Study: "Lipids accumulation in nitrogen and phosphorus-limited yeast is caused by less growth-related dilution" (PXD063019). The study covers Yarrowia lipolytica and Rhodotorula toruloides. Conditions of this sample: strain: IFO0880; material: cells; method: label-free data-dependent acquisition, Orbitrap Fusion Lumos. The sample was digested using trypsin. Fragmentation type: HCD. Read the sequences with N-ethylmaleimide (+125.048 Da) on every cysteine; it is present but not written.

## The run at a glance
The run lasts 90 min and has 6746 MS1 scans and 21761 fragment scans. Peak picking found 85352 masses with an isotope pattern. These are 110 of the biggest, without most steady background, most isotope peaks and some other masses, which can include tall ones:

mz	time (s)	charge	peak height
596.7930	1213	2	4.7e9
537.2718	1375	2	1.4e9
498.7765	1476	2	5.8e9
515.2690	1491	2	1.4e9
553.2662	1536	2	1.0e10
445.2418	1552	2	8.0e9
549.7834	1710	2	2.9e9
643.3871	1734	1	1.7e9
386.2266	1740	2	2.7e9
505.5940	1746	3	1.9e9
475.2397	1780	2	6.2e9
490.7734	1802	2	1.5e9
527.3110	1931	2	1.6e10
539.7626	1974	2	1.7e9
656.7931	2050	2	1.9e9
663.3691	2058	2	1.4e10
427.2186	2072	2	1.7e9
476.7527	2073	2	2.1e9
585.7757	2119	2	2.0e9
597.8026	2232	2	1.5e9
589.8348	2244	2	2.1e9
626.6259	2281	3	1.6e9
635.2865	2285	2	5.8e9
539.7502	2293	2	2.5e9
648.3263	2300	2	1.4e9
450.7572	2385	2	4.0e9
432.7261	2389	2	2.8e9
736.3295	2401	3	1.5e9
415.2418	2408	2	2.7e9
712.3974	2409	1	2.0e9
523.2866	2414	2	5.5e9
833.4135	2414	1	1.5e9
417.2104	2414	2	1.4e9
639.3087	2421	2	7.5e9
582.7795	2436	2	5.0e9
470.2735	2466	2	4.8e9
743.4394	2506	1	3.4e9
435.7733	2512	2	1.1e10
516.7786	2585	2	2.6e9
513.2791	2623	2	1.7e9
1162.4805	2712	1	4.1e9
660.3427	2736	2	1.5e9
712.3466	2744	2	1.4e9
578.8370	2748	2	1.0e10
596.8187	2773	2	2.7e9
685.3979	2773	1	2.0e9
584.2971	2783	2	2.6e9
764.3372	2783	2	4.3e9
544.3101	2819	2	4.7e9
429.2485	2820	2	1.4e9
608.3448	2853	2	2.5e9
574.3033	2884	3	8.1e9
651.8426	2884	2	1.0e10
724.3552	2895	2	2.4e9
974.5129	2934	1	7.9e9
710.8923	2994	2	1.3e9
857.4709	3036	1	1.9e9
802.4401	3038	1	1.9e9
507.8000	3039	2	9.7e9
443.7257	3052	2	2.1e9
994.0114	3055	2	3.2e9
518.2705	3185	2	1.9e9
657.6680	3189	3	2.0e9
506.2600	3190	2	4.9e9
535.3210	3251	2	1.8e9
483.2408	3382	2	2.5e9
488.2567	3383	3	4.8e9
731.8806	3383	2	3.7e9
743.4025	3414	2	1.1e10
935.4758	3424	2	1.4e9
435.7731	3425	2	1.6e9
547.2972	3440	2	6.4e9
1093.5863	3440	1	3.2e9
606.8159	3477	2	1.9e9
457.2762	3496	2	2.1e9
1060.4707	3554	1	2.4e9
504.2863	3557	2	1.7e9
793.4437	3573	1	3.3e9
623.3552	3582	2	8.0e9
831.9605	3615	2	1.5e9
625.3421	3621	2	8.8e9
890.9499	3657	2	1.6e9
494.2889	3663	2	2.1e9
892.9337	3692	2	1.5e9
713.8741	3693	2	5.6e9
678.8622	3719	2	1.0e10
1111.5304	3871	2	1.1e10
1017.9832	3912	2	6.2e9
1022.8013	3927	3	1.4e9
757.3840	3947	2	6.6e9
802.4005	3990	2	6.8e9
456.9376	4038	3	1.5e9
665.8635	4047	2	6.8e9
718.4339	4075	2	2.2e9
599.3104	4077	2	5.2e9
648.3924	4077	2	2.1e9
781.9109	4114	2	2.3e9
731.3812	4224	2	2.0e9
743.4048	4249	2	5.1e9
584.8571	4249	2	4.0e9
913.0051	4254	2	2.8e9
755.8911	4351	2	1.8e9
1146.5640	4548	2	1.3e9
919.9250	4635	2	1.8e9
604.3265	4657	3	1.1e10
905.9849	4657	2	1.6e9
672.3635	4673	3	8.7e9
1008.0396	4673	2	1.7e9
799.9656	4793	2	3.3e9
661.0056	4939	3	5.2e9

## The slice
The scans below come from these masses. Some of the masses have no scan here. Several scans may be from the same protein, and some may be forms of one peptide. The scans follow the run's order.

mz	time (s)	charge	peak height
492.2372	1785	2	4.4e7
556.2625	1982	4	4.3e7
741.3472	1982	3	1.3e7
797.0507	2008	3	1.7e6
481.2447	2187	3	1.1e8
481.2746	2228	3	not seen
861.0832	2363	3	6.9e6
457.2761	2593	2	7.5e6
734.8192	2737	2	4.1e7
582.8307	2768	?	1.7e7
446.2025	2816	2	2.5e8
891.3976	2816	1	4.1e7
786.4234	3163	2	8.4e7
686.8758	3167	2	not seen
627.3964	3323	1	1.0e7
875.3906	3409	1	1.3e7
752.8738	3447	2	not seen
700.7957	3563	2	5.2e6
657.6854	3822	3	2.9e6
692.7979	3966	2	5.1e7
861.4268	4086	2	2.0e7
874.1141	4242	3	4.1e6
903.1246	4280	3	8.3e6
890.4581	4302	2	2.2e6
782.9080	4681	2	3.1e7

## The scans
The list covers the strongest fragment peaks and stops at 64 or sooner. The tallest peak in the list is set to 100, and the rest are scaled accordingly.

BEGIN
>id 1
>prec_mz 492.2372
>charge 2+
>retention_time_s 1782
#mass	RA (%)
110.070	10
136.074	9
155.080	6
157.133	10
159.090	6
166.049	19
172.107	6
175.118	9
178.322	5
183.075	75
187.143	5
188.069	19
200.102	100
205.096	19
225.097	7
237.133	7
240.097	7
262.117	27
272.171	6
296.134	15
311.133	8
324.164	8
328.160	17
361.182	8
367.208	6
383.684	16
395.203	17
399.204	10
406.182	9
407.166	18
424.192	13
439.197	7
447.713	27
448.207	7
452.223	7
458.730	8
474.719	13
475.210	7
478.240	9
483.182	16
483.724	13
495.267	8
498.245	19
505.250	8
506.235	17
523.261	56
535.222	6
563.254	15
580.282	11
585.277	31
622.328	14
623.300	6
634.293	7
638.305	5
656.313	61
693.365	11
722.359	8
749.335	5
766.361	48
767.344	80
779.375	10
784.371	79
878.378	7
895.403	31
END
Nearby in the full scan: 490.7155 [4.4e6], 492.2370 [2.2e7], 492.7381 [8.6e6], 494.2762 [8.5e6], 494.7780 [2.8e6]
Peak annotations: 110.07 is imm. H, 159.09 is imm. W, 172.11 is a2, 183.08 is b2-NH3, 200.10 is b2, 205.10 is y1, 225.10 is int SH, 237.13 is int HV, 262.12 is y2, 296.13 is int ASH, 311.13 is b3-NH3, 324.16 is int SHV, 328.16 is b3, 361.18 is y3, 383.68 is y7-H2O^2, 395.20 is int ASHV, 399.20 is b4, 424.19 is int QASH, 447.71 is y8-H2O^2, 448.21 is y8-NH3^2, 483.72 is prec-NH3^2, 498.25 is y4, 585.28 is y5, 638.31 is y6-H2O, 656.31 is y6, 722.36 is b7, 766.36 is y7-H2O, 767.34 is y7-NH3, 779.38 is b8, 784.37 is y7, 895.40 is y8-NH3
Peptide call: AQQASHVGW
Estimated confidence: very strong, 99%
Other candidates: n/a

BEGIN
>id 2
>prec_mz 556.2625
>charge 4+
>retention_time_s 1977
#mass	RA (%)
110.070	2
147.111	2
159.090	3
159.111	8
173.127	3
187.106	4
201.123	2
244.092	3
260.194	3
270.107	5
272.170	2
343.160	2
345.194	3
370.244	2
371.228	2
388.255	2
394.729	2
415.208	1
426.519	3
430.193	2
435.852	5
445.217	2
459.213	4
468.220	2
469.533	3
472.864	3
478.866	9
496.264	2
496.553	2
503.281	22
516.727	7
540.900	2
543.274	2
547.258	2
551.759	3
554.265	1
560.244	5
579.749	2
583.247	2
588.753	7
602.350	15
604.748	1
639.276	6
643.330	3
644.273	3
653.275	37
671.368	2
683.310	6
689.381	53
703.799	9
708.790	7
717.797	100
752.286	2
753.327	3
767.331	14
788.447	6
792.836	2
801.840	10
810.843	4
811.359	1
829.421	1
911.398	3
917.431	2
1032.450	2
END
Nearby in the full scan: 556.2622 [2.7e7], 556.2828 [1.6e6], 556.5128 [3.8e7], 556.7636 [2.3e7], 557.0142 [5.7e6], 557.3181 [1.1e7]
Peak annotations: 110.07 is imm. H, 147.11 is y1, 159.11 is int VS-CO, 187.11 is int VS, 244.09 is int DQ, 260.19 is y2, 270.11 is b3, 343.16 is int VDQ, 345.19 is y6^2, 370.24 is y3-H2O, 371.23 is y3-NH3, 388.26 is y3, 394.73 is y7^2, 430.19 is int SVDQ, 435.85 is b12^3, 459.21 is b8^2, 478.87 is b13^3, 503.28 is y4, 516.73 is b9^2, 540.90 is b15^3, 543.27 is y10-H2O^2, 551.76 is prec-H2O^4, 554.27 is b5, 560.24 is b10^2, 579.75 is b11-H2O^2, 588.75 is b11^2, 602.35 is y5, 644.27 is b12-H2O^2, 653.28 is b12^2, 671.37 is y6-H2O, 683.31 is b6, 689.38 is y6, 708.79 is b13-H2O^2, 717.80 is b13^2, 767.33 is b14^2, 788.45 is y7, 801.84 is b15-H2O^2, 810.84 is b15^2, 1032.45 is b9
Peptide call: PGDQREPHDSGEEVSVDQLK
Estimated confidence: very strong, 99%
Other candidates: n/a

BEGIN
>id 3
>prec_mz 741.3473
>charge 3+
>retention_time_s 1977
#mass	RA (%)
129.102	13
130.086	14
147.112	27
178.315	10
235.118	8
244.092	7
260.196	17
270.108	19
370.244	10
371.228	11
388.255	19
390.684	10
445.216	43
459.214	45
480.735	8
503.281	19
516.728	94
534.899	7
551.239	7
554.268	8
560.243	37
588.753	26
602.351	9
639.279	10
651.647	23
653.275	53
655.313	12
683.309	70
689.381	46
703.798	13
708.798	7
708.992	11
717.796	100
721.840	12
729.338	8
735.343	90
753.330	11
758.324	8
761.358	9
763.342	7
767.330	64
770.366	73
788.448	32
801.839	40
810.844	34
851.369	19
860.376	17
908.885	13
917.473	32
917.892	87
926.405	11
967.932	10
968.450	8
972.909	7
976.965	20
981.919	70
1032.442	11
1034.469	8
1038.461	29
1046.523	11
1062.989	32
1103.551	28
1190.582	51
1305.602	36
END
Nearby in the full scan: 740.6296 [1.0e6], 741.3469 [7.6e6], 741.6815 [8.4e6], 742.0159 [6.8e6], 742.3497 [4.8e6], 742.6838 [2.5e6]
The same neutral mass as scan 2, in a different charge state and at about the same time. Shared peaks include scan 2's b15^2, y1, y2, y3, y4, y5, y6 and y7.
Peak annotations: 129.10 is y1-H2O, 130.09 is y1-NH3, 147.11 is y1, 235.12 is int PH, 244.09 is int DQ, 260.20 is y2, 270.11 is b3, 370.24 is y3-H2O, 371.23 is y3-NH3, 388.26 is y3, 390.68 is b7^2, 459.21 is b8^2, 503.28 is y4, 516.73 is b9^2, 551.24 is b10-H2O^2, 554.27 is b5, 560.24 is b10^2, 588.75 is b11^2, 602.35 is y5, 651.65 is y17^3, 653.28 is b12^2, 655.31 is a6, 683.31 is b6, 689.38 is y6, 708.99 is y19^3, 717.80 is b13^2, 721.84 is y13^2, 735.34 is prec-H2O^3, 758.32 is b14-H2O^2, 761.36 is y14-H2O^2, 763.34 is b7-NH3, 767.33 is b14^2, 770.37 is y14^2, 788.45 is y7, 801.84 is b15-H2O^2, 810.84 is b15^2, 851.37 is b16-H2O^2, 860.38 is b16^2, 908.89 is b17-H2O^2, 917.89 is b17^2, 968.45 is y17-NH3^2, 972.91 is b18-H2O^2, 976.97 is y17^2, 981.92 is b18^2, 1032.44 is b9, 1034.47 is y18^2, 1038.46 is b19^2, 1046.52 is y9, 1062.99 is y19^2, 1103.55 is y10, 1190.58 is y11, 1305.60 is y12
Peptide call: PGDQREPHDSGEEVSVDQLK
Estimated confidence: very strong, 99%
Other candidates: n/a

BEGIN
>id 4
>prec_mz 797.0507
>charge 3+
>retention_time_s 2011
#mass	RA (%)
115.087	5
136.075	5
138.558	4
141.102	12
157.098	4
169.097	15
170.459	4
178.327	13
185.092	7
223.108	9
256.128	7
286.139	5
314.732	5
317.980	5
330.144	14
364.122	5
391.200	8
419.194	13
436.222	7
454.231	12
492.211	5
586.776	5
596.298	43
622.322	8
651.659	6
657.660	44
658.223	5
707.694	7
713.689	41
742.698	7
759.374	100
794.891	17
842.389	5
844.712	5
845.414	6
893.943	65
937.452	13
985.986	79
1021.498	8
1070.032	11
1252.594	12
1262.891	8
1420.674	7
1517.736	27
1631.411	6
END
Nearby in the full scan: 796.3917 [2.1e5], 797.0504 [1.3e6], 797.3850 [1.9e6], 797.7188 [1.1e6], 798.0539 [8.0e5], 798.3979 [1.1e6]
Peak annotations: 136.08 is imm. Y, 141.10 is int PA-CO, 157.10 is int SP-CO, 169.10 is int PA, 185.09 is int SP, 223.11 is a2, 256.13 is int SPA, 286.14 is int SPT, 330.14 is b3-H2O, 391.20 is a4, 419.19 is b4, 454.23 is int PSPTA, 713.69 is y21^3, 742.70 is y22^3, 759.37 is y14^2, 794.89 is y15^2, 842.39 is b17-H2O^2, 845.41 is y16^2, 893.94 is y17^2, 937.45 is y18^2, 985.99 is y19^2, 1021.50 is y20^2, 1070.03 is y21^2, 1252.59 is y11, 1420.67 is y13, 1517.74 is y14
Peptide call: YSPAPSPTAPPAPHSQDQVDAQK
Estimated confidence: strong, 90%
Other candidates: n/a

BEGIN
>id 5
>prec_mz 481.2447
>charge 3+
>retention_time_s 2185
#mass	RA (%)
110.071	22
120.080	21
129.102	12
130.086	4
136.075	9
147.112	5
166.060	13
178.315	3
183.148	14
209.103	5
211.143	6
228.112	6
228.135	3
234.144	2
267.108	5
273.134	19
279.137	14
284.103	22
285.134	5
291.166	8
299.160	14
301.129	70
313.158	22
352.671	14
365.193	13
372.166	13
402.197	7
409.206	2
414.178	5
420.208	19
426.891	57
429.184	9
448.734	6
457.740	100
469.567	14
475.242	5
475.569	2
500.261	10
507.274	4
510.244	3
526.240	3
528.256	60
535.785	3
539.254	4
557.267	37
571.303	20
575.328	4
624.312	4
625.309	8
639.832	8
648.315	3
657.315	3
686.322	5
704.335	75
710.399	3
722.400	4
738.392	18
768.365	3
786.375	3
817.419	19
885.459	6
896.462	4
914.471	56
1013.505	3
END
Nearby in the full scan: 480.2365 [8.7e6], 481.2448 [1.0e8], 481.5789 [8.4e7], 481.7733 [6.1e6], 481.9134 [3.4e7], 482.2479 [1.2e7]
Peak annotations: 110.07 is imm. H, 120.08 is imm. F, 129.10 is y1-H2O, 130.09 is y1-NH3, 136.08 is imm. Y, 147.11 is y1, 183.15 is int PI-CO, 209.10 is int HA, 211.14 is int PI, 228.14 is int AGV, 234.14 is y2, 267.11 is int HE, 273.13 is a2, 279.14 is y5^2, 285.13 is int FH, 291.17 is y3, 301.13 is b2, 313.16 is b6^2, 352.67 is y6^2, 365.19 is int HAGV, 372.17 is b3, 402.20 is y4-H2O, 414.18 is int FHE, 420.21 is y4, 426.89 is y12^3, 429.18 is b4, 448.73 is y8-H2O^2, 457.74 is y8^2, 475.24 is prec-H2O^3, 475.57 is prec-NH3^3, 500.26 is a5, 507.27 is y9^2, 510.24 is b5-H2O, 528.26 is b5, 535.79 is y10^2, 539.25 is y5-H2O, 557.27 is y5, 571.30 is y11^2, 624.31 is int PIFHE, 625.31 is b6, 639.83 is y12^2, 648.32 is b12^2, 686.32 is y6-H2O, 704.34 is y6, 710.40 is a7, 738.39 is b7, 817.42 is y7, 885.46 is b8, 896.46 is y8-H2O, 914.47 is y8
Peptide call: YHAGVPIFHEGSK
Estimated confidence: very strong, 99%
Other candidates: n/a

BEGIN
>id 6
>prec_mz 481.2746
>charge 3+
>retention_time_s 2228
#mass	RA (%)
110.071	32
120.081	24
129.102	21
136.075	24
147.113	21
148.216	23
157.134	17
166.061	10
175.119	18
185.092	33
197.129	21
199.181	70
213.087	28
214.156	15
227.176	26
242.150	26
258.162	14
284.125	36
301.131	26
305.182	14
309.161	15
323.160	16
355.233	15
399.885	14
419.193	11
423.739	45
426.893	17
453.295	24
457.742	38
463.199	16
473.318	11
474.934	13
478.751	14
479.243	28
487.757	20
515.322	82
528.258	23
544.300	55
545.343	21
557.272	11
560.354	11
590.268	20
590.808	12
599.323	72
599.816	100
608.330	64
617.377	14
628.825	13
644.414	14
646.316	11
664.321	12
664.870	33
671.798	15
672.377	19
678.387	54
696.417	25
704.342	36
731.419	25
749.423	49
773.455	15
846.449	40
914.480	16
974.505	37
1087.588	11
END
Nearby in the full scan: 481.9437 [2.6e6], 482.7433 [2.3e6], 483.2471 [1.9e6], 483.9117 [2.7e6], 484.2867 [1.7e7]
Peak annotations: 129.10 is y1-H2O, 147.11 is y1, 199.18 is a2, 227.18 is b2, 355.23 is b3, 473.32 is y4, 478.75 is y9-H2O^2, 479.24 is y9-NH3^2, 487.76 is y9^2, 544.30 is y10^2, 560.35 is y5, 599.32 is y11-H2O^2, 599.82 is y11-NH3^2, 608.33 is y11^2, 617.38 is y6, 664.87 is y12^2, 731.42 is y7, 846.45 is y8, 974.51 is y9, 1087.59 is y10
Peptide call: LLQIQDNGSGIRK
Estimated confidence: very strong, 99%
Other candidates: n/a
Probably co-isolated: DPAYPLSAK [z=2] - 213.09 is b2, 284.13 is b3, 305.18 is y3, 515.32 is y5, 678.39 is y6, 749.42 is y7

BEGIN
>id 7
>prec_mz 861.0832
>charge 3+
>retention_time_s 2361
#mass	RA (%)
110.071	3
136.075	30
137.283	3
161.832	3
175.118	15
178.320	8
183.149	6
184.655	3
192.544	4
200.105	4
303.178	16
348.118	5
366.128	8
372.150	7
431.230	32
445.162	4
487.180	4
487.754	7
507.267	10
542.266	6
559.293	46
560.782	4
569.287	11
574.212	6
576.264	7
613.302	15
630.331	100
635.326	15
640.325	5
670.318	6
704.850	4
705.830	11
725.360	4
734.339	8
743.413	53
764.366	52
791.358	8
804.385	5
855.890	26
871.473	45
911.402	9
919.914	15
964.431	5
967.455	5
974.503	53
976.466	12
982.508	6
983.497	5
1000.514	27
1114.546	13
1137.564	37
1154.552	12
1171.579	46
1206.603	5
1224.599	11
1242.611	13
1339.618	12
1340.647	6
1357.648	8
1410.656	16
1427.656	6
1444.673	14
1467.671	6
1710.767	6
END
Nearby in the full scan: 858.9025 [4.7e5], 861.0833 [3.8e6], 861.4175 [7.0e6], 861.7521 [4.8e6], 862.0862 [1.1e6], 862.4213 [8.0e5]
Peak annotations: 110.07 is imm. H, 136.08 is imm. Y, 175.12 is y1, 303.18 is y2, 348.12 is int YSD-H2O, 366.13 is int YSD, 372.15 is int NEQ, 431.23 is y3, 487.75 is b9^2, 507.27 is b5, 542.27 is y4-NH3, 559.29 is y4, 560.78 is b10-NH3^2, 569.29 is b10^2, 576.26 is int PLYSD, 613.30 is y5-NH3, 630.33 is y5, 635.33 is b6, 670.32 is b12^2, 705.83 is b13^2, 734.34 is b14^2, 743.41 is y6, 764.37 is b7, 791.36 is b15^2, 804.39 is y21^3, 855.89 is b16^2, 871.47 is y7, 911.40 is b17-NH3^2, 919.91 is b17^2, 967.46 is b18-H2O^2, 974.50 is b9, 976.47 is b18^2, 982.51 is y8-H2O, 983.50 is y8-NH3, 1000.51 is y8, 1114.55 is y9, 1137.56 is b10, 1154.55 is y10-NH3, 1171.58 is y10, 1206.60 is b11-H2O, 1224.60 is b11, 1242.61 is y11, 1339.62 is b12, 1357.65 is y12, 1410.66 is b13, 1427.66 is y13-NH3, 1444.67 is y13, 1467.67 is b14, 1710.77 is b16
Peptide call: GIHAQQEPLYSDAGNEQIAQQQR
Estimated confidence: very strong, 99%
Other candidates: n/a

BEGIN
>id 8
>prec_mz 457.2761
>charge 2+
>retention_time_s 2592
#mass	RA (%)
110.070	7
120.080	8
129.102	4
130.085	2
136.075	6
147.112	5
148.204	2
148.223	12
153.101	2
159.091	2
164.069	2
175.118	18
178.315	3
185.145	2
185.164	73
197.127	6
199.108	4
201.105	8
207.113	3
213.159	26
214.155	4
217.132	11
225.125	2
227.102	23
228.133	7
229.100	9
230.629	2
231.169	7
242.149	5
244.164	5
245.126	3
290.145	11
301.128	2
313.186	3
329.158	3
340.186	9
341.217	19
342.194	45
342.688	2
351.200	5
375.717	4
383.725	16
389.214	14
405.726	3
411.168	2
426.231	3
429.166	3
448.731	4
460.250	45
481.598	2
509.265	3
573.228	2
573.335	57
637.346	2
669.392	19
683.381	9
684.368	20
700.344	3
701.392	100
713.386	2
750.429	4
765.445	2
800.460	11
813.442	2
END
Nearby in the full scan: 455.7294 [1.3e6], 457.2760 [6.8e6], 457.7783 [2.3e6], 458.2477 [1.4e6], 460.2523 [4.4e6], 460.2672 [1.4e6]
Peak annotations: 175.12 is y1, 185.16 is a2, 213.16 is b2, 214.16 is int QL-CO, 228.13 is int VQ, 230.63 is y4^2, 242.15 is int QL, 290.15 is y2, 313.19 is int QLA, 341.22 is b3, 342.19 is y6-H2O^2, 342.69 is y6-NH3^2, 351.20 is y6^2, 389.21 is y3, 460.25 is y4, 573.34 is y5, 683.38 is y6-H2O, 684.37 is y6-NH3, 701.39 is y6, 800.46 is y7
Peptide call: LVQLAVDR
Estimated confidence: very strong, 99%
Other candidates: n/a

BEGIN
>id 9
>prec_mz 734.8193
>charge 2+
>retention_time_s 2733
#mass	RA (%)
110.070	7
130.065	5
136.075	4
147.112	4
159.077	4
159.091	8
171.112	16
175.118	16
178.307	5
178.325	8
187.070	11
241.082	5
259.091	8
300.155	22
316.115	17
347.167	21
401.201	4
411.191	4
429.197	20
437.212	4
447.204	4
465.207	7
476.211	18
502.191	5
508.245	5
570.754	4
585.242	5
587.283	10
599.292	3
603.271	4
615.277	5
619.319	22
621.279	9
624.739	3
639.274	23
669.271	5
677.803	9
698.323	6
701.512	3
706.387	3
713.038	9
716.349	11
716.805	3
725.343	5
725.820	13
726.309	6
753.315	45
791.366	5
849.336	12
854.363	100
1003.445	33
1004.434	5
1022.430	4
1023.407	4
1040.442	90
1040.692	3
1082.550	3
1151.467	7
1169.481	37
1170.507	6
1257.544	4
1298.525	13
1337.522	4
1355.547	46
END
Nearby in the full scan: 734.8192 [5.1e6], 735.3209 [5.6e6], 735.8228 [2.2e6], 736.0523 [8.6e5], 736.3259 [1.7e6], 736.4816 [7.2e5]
Peak annotations: 136.08 is imm. Y, 159.08 is int GE-CO, 159.09 is imm. W, 171.11 is b2, 175.12 is y1, 187.07 is int GE, 241.08 is int EE-H2O, 259.09 is int EE, 300.16 is b3, 316.12 is int GEE, 347.17 is y3, 401.20 is a4, 411.19 is b4-H2O, 429.20 is b4, 476.21 is y4, 502.19 is int GEEW, 585.24 is y9^2, 587.28 is a5, 615.28 is b5, 639.27 is y5, 669.27 is y11-H2O^2, 725.82 is prec-H2O^2, 726.31 is prec-NH3^2, 753.32 is y6, 854.36 is y7, 1022.43 is y8-H2O, 1023.41 is y8-NH3, 1040.44 is y8, 1151.47 is y9-H2O, 1169.48 is y9, 1298.53 is y10, 1355.55 is y11
Peptide call: IGEEWTNYEGDR
Estimated confidence: very strong, 99%
Other candidates: n/a

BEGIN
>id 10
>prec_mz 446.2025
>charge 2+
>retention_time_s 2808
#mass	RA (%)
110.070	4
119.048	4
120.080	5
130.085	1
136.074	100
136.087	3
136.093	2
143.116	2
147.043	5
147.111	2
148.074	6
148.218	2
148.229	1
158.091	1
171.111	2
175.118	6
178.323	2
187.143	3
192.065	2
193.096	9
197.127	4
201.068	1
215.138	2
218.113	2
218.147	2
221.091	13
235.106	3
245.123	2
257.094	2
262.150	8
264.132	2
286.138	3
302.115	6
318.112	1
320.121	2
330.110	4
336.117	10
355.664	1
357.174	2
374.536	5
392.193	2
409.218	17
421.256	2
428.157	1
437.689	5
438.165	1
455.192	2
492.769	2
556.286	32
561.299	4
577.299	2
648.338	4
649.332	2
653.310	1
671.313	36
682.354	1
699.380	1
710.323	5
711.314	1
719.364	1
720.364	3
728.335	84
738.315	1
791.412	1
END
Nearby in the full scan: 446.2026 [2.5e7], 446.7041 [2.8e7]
Peak annotations: 120.08 is imm. F, 136.07 is imm. Y, 158.09 is y1-NH3, 175.12 is y1, 193.10 is a2, 221.09 is b2, 235.11 is int FS, 245.12 is y2-NH3, 262.15 is y2, 320.12 is int GDF, 336.12 is b3, 355.66 is y6-H2O^2, 392.19 is y3-NH3, 409.22 is y3, 437.69 is prec-NH3^2, 556.29 is y4, 671.31 is y5, 710.32 is y6-H2O, 711.31 is y6-NH3, 728.34 is y6
Peptide call: YGDFFSR
Estimated confidence: very strong, 99%
Other candidates: n/a

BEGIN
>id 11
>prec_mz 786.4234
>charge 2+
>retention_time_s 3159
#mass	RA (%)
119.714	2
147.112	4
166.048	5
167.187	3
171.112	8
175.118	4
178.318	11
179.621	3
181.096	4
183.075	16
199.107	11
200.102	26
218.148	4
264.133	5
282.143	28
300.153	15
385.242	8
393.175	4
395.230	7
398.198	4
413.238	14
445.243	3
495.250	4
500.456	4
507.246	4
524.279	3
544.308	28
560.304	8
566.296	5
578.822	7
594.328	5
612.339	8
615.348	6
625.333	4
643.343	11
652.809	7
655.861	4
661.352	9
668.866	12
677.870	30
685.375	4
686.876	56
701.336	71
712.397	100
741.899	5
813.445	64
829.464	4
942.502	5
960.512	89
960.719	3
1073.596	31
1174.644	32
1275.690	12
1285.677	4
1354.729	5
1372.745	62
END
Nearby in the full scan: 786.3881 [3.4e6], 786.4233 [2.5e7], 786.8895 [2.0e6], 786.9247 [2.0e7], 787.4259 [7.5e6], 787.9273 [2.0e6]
Peak annotations: 147.11 is y1, 171.11 is int PT-CO, 181.10 is int PT-H2O, 183.08 is b2-NH3, 199.11 is int PT, 200.10 is b2, 218.15 is y2, 282.14 is int PTT-H2O, 300.15 is int PTT, 398.20 is b4, 413.24 is int PTTL, 544.31 is y6, 560.30 is int PTTLF, 578.82 is y12-H2O^2, 594.33 is b6-H2O, 612.34 is b6, 615.35 is y7, 661.35 is int PTTLFT, 677.87 is y14-H2O^2, 686.88 is y14^2, 712.40 is y8, 741.90 is y15-H2O^2, 813.45 is y9, 942.50 is y10-H2O, 960.51 is y10, 1073.60 is y11, 1174.64 is y12, 1275.69 is y13, 1354.73 is y14-H2O, 1372.75 is y14
Peptide call: AQPTTLFTPAPSAAAK
Estimated confidence: very strong, 99%
Other candidates: n/a

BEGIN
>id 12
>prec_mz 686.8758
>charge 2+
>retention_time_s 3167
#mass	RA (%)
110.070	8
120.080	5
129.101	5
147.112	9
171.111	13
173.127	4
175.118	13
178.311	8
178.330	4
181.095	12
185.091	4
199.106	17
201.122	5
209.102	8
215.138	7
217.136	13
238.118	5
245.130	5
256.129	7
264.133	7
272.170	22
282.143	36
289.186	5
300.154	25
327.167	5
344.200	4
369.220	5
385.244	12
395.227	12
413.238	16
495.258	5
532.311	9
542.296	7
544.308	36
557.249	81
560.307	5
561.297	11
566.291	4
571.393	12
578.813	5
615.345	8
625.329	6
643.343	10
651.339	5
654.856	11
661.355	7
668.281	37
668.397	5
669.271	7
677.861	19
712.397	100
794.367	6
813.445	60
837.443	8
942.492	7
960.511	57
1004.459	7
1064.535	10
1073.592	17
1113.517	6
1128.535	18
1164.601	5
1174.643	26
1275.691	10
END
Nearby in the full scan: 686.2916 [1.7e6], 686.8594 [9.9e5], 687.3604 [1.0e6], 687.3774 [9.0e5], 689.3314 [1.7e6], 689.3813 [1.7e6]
Against scan 11, this peptide measures about 199.10 Da lighter. The peaks in common include scan 11's y6, y7, y8, y9, y10, y11, y12 and y13. Shifted by that mass: that scan's b4 to 199.11 (b2 here), b6 to 413.24 (b4 here).
Peak annotations: 120.08 is imm. F, 129.10 is y1-H2O, 147.11 is y1, 171.11 is a2, 181.10 is b2-H2O, 185.09 is int PS, 199.11 is b2, 201.12 is y2-NH3, 215.14 is int TL, 238.12 is int APS-H2O, 256.13 is int APS, 282.14 is b3-H2O, 289.19 is y3, 300.15 is b3, 327.17 is int APSA, 385.24 is a4, 395.23 is b4-H2O, 413.24 is b4, 495.26 is int PAPSAA, 532.31 is a5, 542.30 is b5-H2O, 544.31 is y6, 560.31 is b5, 615.35 is y7, 643.34 is b6-H2O, 661.36 is b6, 712.40 is y8, 813.45 is y9, 960.51 is y10, 1073.59 is y11, 1174.64 is y12, 1275.69 is y13
Peptide call: PTTLFTPAPSAAAK
Estimated confidence: very strong, 99%
Other candidates: n/a

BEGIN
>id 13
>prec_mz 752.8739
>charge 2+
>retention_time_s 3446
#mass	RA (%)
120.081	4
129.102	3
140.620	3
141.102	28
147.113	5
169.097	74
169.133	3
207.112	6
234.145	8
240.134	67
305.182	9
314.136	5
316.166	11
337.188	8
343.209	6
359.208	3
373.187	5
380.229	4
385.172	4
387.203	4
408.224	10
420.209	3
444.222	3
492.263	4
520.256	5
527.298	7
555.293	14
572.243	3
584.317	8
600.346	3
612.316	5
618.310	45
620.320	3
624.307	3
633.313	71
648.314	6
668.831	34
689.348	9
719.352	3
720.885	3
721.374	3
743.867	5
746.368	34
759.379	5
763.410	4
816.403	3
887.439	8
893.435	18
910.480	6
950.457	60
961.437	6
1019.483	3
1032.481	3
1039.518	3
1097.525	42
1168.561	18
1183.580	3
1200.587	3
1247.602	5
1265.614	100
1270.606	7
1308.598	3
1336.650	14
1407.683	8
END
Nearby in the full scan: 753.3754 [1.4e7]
Peak annotations: 120.08 is imm. F, 129.10 is y1-H2O, 141.10 is a2, 147.11 is y1, 169.10 is b2, 234.15 is y2, 240.13 is b3, 305.18 is y3, 314.14 is int PTD, 316.17 is int PAF, 337.19 is b4, 373.19 is int PAFG, 380.23 is a5, 385.17 is int APTD, 387.20 is int APAF, 408.22 is b5, 420.21 is y4, 520.26 is int PAFGF, 527.30 is a6, 555.29 is b6, 584.32 is a7, 612.32 is b7, 618.31 is y6, 624.31 is y13-H2O^2, 633.31 is y13^2, 668.83 is y14^2, 689.35 is y7, 743.87 is prec-H2O^2, 746.37 is y8, 759.38 is b8, 816.40 is b9, 887.44 is b10, 893.44 is y9, 950.46 is y10, 1097.53 is y11, 1168.56 is y12, 1247.60 is y13-H2O, 1265.61 is y13, 1336.65 is y14, 1407.68 is y15
Peptide call: PAAPAFGFGAPTDASK
Estimated confidence: very strong, 99%
Other candidates: n/a

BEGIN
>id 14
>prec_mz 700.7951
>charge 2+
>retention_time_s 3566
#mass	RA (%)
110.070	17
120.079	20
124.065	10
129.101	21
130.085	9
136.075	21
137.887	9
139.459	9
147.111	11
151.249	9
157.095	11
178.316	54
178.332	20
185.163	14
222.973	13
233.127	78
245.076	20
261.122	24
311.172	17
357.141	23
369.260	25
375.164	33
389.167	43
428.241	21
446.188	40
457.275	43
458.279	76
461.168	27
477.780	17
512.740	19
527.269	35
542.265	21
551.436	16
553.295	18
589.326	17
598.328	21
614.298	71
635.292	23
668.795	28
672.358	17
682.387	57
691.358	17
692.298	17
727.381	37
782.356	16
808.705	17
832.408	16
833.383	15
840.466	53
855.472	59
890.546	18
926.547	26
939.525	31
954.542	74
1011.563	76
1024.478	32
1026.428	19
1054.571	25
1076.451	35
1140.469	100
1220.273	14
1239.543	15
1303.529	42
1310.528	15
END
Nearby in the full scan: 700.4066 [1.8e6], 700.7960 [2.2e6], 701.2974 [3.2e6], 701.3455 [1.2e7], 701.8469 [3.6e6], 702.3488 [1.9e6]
Peak annotations: 120.08 is imm. F, 129.10 is y1-H2O, 130.09 is y1-NH3, 136.08 is imm. Y, 147.11 is y1, 233.13 is a2, 261.12 is b2, 375.16 is b3, 635.29 is y4, 668.80 is prec-CH4SO^2, 782.36 is y5, 833.38 is y6-CH4SO, 1026.43 is b8, 1140.47 is y8, 1303.53 is y9
Peptide call: PYNEDFM(+15.99)LCK
Estimated confidence: very strong, 99%
Other candidates: n/a

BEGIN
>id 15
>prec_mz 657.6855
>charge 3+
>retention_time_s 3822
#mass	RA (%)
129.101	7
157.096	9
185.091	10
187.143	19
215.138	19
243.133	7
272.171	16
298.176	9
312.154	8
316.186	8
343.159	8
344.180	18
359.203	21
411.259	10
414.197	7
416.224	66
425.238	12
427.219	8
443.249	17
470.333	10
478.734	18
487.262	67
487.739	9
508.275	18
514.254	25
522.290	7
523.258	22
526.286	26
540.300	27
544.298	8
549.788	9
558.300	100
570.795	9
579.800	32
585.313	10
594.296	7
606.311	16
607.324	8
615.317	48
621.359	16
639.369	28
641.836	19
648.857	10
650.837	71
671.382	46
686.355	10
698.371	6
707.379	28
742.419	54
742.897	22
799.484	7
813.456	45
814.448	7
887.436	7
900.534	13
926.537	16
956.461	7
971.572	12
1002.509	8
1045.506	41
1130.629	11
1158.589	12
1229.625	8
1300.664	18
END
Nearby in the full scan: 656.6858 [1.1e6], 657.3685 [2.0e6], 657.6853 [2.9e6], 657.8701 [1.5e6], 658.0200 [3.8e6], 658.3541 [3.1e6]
Peak annotations: 157.10 is int PS-CO, 185.09 is int PS, 272.17 is y2, 298.18 is int LPS, 343.16 is int PSSA, 359.20 is y3, 416.22 is y4, 478.73 is b10-H2O^2, 487.26 is y5, 487.74 is b10^2, 514.25 is b11-H2O^2, 523.26 is b11^2, 558.30 is y6, 570.80 is b12-H2O^2, 579.80 is b12^2, 585.31 is b5, 606.31 is b13-H2O^2, 615.32 is b13^2, 641.84 is b14-H2O^2, 650.84 is b14^2, 671.38 is y7, 698.37 is b15-H2O^2, 707.38 is b15^2, 742.42 is y8, 742.90 is b16^2, 813.46 is y9, 887.44 is b9, 926.54 is y10, 956.46 is b10-H2O, 1045.51 is b11, 1158.59 is b12, 1229.63 is b13, 1300.66 is b14
Peptide call: MRLPSSASGSALAALAAGSPR
Estimated confidence: very strong, 99%
Other candidates: n/a

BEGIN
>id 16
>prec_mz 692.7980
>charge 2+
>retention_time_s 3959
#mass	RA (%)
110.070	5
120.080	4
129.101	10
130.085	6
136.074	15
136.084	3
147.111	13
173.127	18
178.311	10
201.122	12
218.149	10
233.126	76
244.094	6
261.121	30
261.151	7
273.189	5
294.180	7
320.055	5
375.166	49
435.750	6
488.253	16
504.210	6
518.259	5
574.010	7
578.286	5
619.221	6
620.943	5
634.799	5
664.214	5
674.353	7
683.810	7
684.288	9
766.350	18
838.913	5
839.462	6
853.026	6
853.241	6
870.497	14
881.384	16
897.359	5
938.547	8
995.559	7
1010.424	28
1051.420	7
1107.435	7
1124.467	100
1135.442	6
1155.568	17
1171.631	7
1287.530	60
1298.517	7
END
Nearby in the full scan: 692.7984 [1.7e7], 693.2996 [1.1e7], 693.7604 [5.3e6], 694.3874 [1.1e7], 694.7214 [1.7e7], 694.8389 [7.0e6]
Compared with scan 14, this peptide measures about 15.99 Da lighter. Recurring here: scan 14's b2, b3 and y1. Shifted by that mass: scan 14's b8 to 1010.42, y5 to 766.35, y8 to 1124.47, y9 to 1287.53.
Peak annotations: 120.08 is imm. F, 129.10 is y1-H2O, 130.09 is y1-NH3, 136.07 is imm. Y, 147.11 is y1, 233.13 is a2, 261.12 is b2, 375.17 is b3, 488.25 is y3, 504.21 is b4, 619.22 is b5, 684.29 is prec-NH3^2, 766.35 is y5, 881.38 is y6, 897.36 is b7, 1010.42 is b8, 1107.44 is y8-NH3, 1124.47 is y8, 1287.53 is y9
Peptide call: PYNEDFMLCK
Estimated confidence: very strong, 99%
Other candidates: n/a

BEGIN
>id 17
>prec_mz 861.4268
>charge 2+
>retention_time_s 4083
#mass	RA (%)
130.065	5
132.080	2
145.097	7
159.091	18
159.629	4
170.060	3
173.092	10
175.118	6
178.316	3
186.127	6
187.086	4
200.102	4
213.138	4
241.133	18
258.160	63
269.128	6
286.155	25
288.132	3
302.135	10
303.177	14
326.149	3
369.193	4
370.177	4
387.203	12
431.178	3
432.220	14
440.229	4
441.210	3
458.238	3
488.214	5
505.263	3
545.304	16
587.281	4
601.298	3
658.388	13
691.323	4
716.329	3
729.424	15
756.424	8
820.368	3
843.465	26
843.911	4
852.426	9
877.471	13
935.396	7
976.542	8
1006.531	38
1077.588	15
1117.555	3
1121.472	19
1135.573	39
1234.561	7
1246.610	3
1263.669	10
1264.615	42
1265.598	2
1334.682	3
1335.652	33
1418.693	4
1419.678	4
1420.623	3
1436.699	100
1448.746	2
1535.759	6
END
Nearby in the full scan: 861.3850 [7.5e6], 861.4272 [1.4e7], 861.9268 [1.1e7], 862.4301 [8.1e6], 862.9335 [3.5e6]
Peak annotations: 145.10 is int TA-CO, 159.09 is imm. W, 173.09 is int TA, 175.12 is y1, 258.16 is a2, 286.16 is b2, 302.14 is int TAE, 303.18 is y2, 369.19 is b3-H2O, 387.20 is b3, 431.18 is int TAEE, 432.22 is y3, 440.23 is b4-H2O, 458.24 is b4, 545.30 is y4, 587.28 is b5, 658.39 is y5, 716.33 is b6, 729.42 is y6, 843.47 is y7, 852.43 is prec-H2O^2, 1006.53 is y8, 1117.56 is y9-H2O, 1135.57 is y9, 1246.61 is y10-H2O, 1264.62 is y10, 1335.65 is y11, 1418.69 is y12-H2O, 1419.68 is b12, 1436.70 is y12, 1535.76 is y13
Peptide call: WVTAEEYNALLEQR
Estimated confidence: very strong, 99%
Other candidates: n/a

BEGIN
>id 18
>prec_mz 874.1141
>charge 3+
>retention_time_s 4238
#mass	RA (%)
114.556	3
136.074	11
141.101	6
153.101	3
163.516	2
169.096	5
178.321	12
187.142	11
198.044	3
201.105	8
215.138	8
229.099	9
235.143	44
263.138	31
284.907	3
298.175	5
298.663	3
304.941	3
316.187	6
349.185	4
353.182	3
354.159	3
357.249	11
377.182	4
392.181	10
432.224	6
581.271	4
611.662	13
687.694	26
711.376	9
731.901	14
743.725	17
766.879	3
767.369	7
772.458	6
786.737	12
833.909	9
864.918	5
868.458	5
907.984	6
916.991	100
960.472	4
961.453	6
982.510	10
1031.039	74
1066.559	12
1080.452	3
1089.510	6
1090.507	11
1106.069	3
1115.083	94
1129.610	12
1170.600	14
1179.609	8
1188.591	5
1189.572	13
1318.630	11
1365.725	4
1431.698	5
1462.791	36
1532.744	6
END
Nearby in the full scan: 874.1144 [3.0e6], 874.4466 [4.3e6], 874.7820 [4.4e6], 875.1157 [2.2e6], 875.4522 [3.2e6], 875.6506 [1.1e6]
Peak annotations: 136.07 is imm. Y, 141.10 is int PA-CO, 169.10 is int PA, 201.11 is int PM-CO, 229.10 is int PM, 235.14 is a2, 263.14 is b2, 357.25 is y3, 392.18 is b3, 731.90 is y14^2, 743.73 is y22^3, 772.46 is y8, 786.74 is y23^3, 868.46 is y17^2, 907.98 is y18-H2O^2, 916.99 is y18^2, 982.51 is y19^2, 1031.04 is y20^2, 1066.56 is y21^2, 1106.07 is y22-H2O^2, 1115.08 is y22^2, 1129.61 is y11, 1170.60 is y23-H2O^2, 1179.61 is y23^2, 1365.73 is y13, 1462.79 is y14
Peptide call: YVEPAPMPSSVPHVDELGVTSAPLK
Estimated confidence: very strong, 99%
Other candidates: n/a

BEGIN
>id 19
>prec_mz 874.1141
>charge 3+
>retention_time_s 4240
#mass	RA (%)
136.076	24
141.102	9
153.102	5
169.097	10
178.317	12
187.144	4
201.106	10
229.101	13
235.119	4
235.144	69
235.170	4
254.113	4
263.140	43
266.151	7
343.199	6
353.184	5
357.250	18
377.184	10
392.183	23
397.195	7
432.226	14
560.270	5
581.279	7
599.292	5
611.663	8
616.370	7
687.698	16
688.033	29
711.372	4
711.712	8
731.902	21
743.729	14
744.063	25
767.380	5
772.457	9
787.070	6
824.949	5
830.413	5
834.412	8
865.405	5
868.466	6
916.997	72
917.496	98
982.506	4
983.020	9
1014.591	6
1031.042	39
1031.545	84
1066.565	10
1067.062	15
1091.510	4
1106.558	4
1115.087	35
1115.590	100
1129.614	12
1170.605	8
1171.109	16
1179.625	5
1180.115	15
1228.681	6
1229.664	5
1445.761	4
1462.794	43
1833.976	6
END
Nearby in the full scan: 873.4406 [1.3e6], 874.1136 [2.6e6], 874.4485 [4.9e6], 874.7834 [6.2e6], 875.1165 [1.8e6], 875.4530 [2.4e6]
Same precursor as scan 18 and at about the same time. Shared peaks include scan 18's y14^2, y17^2, y18^2, y19^2, y20^2, y21^2, y22^2 and y22^3.
Peak annotations: 136.08 is imm. Y, 141.10 is int PA-CO, 169.10 is int PA, 201.11 is int PM-CO, 229.10 is int PM, 235.12 is int PH, 235.14 is a2, 263.14 is b2, 266.15 is int PAP, 357.25 is y3, 392.18 is b3, 397.20 is int PAPM, 560.27 is b5, 581.28 is int PAPMPS, 599.29 is int PMPSSV, 616.37 is y6, 731.90 is y14^2, 743.73 is y22^3, 744.06 is y22^3 M+1, 772.46 is y8, 824.95 is y16^2, 868.47 is y17^2, 917.00 is y18^2, 917.50 is y18^2 M+1, 982.51 is y19^2, 1014.59 is y10, 1031.04 is y20^2, 1031.55 is y20^2 M+1, 1066.57 is y21^2, 1067.06 is y21^2 M+1, 1115.09 is y22^2, 1129.61 is y11, 1170.61 is y23-H2O^2, 1171.11 is y23-NH3^2, 1228.68 is y12, 1445.76 is y14-NH3, 1462.79 is y14
Peptide call: YVEPAPMPSSVPHVDELGVTSAPLK
Estimated confidence: very strong, 99%
Other candidates: n/a

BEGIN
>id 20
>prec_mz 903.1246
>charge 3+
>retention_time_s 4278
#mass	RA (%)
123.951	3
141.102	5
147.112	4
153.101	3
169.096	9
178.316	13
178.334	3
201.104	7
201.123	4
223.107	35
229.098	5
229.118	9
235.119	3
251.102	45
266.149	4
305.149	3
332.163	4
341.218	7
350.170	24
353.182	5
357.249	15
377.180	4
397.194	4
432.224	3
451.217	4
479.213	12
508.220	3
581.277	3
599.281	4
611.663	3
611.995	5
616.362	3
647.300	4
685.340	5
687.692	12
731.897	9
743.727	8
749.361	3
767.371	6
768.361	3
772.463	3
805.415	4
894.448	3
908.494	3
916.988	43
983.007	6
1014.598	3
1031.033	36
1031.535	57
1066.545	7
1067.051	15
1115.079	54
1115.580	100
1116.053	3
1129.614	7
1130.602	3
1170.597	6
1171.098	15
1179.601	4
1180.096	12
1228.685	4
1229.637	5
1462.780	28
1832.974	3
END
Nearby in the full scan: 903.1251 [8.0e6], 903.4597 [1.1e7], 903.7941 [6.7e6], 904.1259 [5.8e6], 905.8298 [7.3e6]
Relative to scan 18, this peptide measures about 87.03 Da heavier. Recurring here: scan 18's y11, y14, y14^2, y18^2, y20^2, y21^2, y22^2 and y23^2. Moved by the same mass: that scan's b2 to 350.17 (b3 here), b3 to 479.21 (b4 here).
Peak annotations: 141.10 is int PA-CO, 147.11 is y1, 169.10 is int PA, 201.10 is int PM-CO, 201.12 is int VT, 223.11 is a2, 229.10 is int PM, 229.12 is int VE, 235.12 is int PH, 251.10 is b2, 266.15 is int PAP, 332.16 is b3-H2O, 350.17 is b3, 357.25 is y3, 451.22 is a4, 479.21 is b4, 581.28 is int PAPMPS, 599.28 is int PMPSSV, 616.36 is y6, 647.30 is b6, 731.90 is y14^2, 772.46 is y8, 916.99 is y18^2, 1031.03 is y20^2, 1031.54 is y20^2 M+1, 1066.55 is y21^2, 1067.05 is y21^2 M+1, 1115.08 is y22^2, 1115.58 is y22^2 M+1, 1129.61 is y11, 1170.60 is y23-H2O^2, 1171.10 is y23-NH3^2, 1179.60 is y23^2, 1228.69 is y12, 1462.78 is y14, 1832.97 is y18
Peptide call: SYVEPAPMPSSVPHVDELGVTSAPLK
Estimated confidence: very strong, 99%
Other candidates: n/a

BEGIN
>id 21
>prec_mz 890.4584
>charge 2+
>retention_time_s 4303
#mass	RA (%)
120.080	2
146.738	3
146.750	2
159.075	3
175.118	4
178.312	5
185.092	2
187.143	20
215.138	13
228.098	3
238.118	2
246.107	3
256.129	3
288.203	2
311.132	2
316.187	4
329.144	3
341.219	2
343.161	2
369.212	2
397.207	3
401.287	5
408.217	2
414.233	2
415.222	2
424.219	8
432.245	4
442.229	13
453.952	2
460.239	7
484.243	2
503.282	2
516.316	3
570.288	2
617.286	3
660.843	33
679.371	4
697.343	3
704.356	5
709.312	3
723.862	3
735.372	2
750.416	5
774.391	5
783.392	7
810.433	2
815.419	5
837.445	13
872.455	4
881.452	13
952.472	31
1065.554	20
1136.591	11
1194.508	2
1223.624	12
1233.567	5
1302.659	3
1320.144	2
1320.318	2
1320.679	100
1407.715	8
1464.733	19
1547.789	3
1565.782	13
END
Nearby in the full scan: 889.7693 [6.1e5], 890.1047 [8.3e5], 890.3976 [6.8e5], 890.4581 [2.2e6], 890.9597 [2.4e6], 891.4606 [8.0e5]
Peak annotations: 159.08 is int TG, 175.12 is y1, 185.09 is int SP, 187.14 is a2, 215.14 is b2, 228.10 is int TGS-H2O, 238.12 is int PSA-H2O, 246.11 is int TGS, 256.13 is int PSA, 288.20 is y2, 316.19 is b3, 329.14 is int GSPS, 343.16 is int TGSP, 369.21 is int PSAI, 401.29 is y3, 432.25 is a5, 442.23 is b5-H2O, 460.24 is b5, 484.24 is int PSAID, 516.32 is y4, 660.84 is y12^2, 679.37 is y5, 697.34 is b8-H2O, 704.36 is y13^2, 723.86 is y14-H2O^2, 750.42 is y6, 774.39 is y15-H2O^2, 783.39 is y15^2, 810.43 is b9-H2O, 837.45 is y7, 881.45 is prec-H2O^2, 952.47 is y8, 1065.55 is y9, 1136.59 is y10, 1223.62 is y11, 1302.66 is y12-H2O, 1320.68 is y12, 1407.72 is y13, 1464.73 is y14, 1565.78 is y15
Peptide call: TLTGSPSAIDSAYDIIR
Estimated confidence: very strong, 99%
Other candidates: n/a

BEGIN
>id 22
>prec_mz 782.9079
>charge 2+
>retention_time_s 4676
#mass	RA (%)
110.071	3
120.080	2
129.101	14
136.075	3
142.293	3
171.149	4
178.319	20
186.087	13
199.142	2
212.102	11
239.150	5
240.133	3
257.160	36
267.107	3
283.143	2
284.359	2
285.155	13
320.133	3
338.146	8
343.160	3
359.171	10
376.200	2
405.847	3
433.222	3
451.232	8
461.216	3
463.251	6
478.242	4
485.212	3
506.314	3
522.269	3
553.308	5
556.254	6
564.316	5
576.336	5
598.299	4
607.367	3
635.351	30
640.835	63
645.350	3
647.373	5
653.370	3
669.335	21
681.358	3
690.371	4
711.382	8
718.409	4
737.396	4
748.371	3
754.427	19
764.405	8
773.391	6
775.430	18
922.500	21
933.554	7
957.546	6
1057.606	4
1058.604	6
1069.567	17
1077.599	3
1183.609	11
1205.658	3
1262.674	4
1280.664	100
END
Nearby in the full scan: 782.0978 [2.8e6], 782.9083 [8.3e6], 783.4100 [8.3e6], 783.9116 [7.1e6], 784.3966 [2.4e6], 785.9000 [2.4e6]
Peak annotations: 120.08 is imm. F, 129.10 is y1-H2O, 186.09 is b3, 212.10 is int PN, 257.16 is a4, 285.16 is b4, 359.17 is int PNF, 463.25 is y5, 478.24 is b6-H2O, 576.34 is y6, 640.84 is y13^2, 647.37 is y7, 681.36 is y14-H2O^2, 690.37 is y14^2, 718.41 is y8, 775.43 is y9, 922.50 is y10, 1069.57 is y11, 1183.61 is y12, 1280.66 is y13
Peptide call: GAGVPNFFGAALGSTAK
Estimated confidence: very strong, 99%
Other candidates: n/a

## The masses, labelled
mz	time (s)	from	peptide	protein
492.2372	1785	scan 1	AQQASHVGW	K Homology domain-containing protein (A0A2T0ADL2)
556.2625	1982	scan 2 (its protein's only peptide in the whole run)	PGDQREPHDSGEEVSVDQLK	Acireductone dioxygenase (A0A0K3CNT6) (rests on one peptide)
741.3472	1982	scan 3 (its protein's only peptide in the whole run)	PGDQREPHDSGEEVSVDQLK	Acireductone dioxygenase (A0A0K3CNT6) (rests on one peptide)
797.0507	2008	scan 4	YSPAPSPTAPPAPHSQDQVDAQK	DNA mismatch repair protein S5 domain-containing protein (A0A2T0A293)
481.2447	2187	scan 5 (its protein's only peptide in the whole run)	YHAGVPIFHEGSK	RHTO0S15e05006g1_1 (A0A061BF41) (rests on one peptide)
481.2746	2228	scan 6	LLQIQDNGSGIRK	DNA mismatch repair protein S5 domain-containing protein (A0A2T0A293)
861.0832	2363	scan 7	GIHAQQEPLYSDAGNEQIAQQQR	Eukaryotic translation initiation factor 3 subunit L (A0A0K3CG87)
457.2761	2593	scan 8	LVQLAVDR	DNA mismatch repair protein S5 domain-containing protein (A0A2T0A293)
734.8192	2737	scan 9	IGEEWTNYEGDR	Uncharacterized protein (A0A0K3CE23)
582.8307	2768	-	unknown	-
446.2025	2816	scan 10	YGDFFSR	Eukaryotic translation initiation factor 3 subunit L (A0A0K3CG87)
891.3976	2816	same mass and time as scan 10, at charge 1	YGDFFSR	Eukaryotic translation initiation factor 3 subunit L (A0A0K3CG87)
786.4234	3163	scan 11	AQPTTLFTPAPSAAAK	Uncharacterized protein (A0A0K3CE23)
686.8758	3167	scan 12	PTTLFTPAPSAAAK	Uncharacterized protein (A0A0K3CE23)
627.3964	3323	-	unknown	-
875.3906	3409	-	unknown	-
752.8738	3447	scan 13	PAAPAFGFGAPTDASK	Uncharacterized protein (A0A0K3CE23)
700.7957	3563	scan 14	PYNEDFM(+15.99)LCK	NADH-ubiquinone oxidoreductase (A0A061AH69)
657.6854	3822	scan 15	MRLPSSASGSALAALAAGSPR	Uncharacterized protein (A0A0K3CE23)
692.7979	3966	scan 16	PYNEDFMLCK	NADH-ubiquinone oxidoreductase (A0A061AH69)
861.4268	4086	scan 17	WVTAEEYNALLEQR	Uncharacterized protein (A0A0K3CE23)
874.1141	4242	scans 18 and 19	YVEPAPMPSSVPHVDELGVTSAPLK	NADH-ubiquinone oxidoreductase (A0A061AH69)
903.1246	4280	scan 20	SYVEPAPMPSSVPHVDELGVTSAPLK	NADH-ubiquinone oxidoreductase (A0A061AH69)
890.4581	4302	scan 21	TLTGSPSAIDSAYDIIR	K Homology domain-containing protein (A0A2T0ADL2)
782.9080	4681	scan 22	GAGVPNFFGAALGSTAK	Uncharacterized protein (A0A0K3CE23)

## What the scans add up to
- Scans 1 and 21: 2 peptides of K Homology domain-containing protein (AAT19DRAFT_13109, A0A2T0ADL2). These scans cover residues 1280-1288 and 1329-1345 of its 1363 residues.
- Scans 4, 6 and 8: 3 peptides of DNA mismatch repair protein S5 domain-containing protein (AAT19DRAFT_9461, A0A2T0A293). These scans cover residues 68-80, 574-581 and 672-694 of its 736 residues.
- Scans 7 and 10: 2 peptides of Eukaryotic translation initiation factor 3 subunit L (FGENESH: predicted gene_7.194, A0A0K3CG87). These scans cover residues 17-39 and 535-541 of its 2115 residues.
- Scans 9, 11, 12, 13, 15, 17 and 22: 7 peptides of Uncharacterized protein (FGENESH: predicted gene_5.228, A0A0K3CE23). These scans cover residues 477-488, 532-545, 636-656, 736-751, 765-781 and 1022-1037 of its 1247 residues.
- Scans 14, 16, 18, 19 and 20: 3 peptides of NADH-ubiquinone oxidoreductase (AAT19DRAFT_15947, A0A061AH69). These scans cover residues 13-38 and 50-59 of its 155 residues.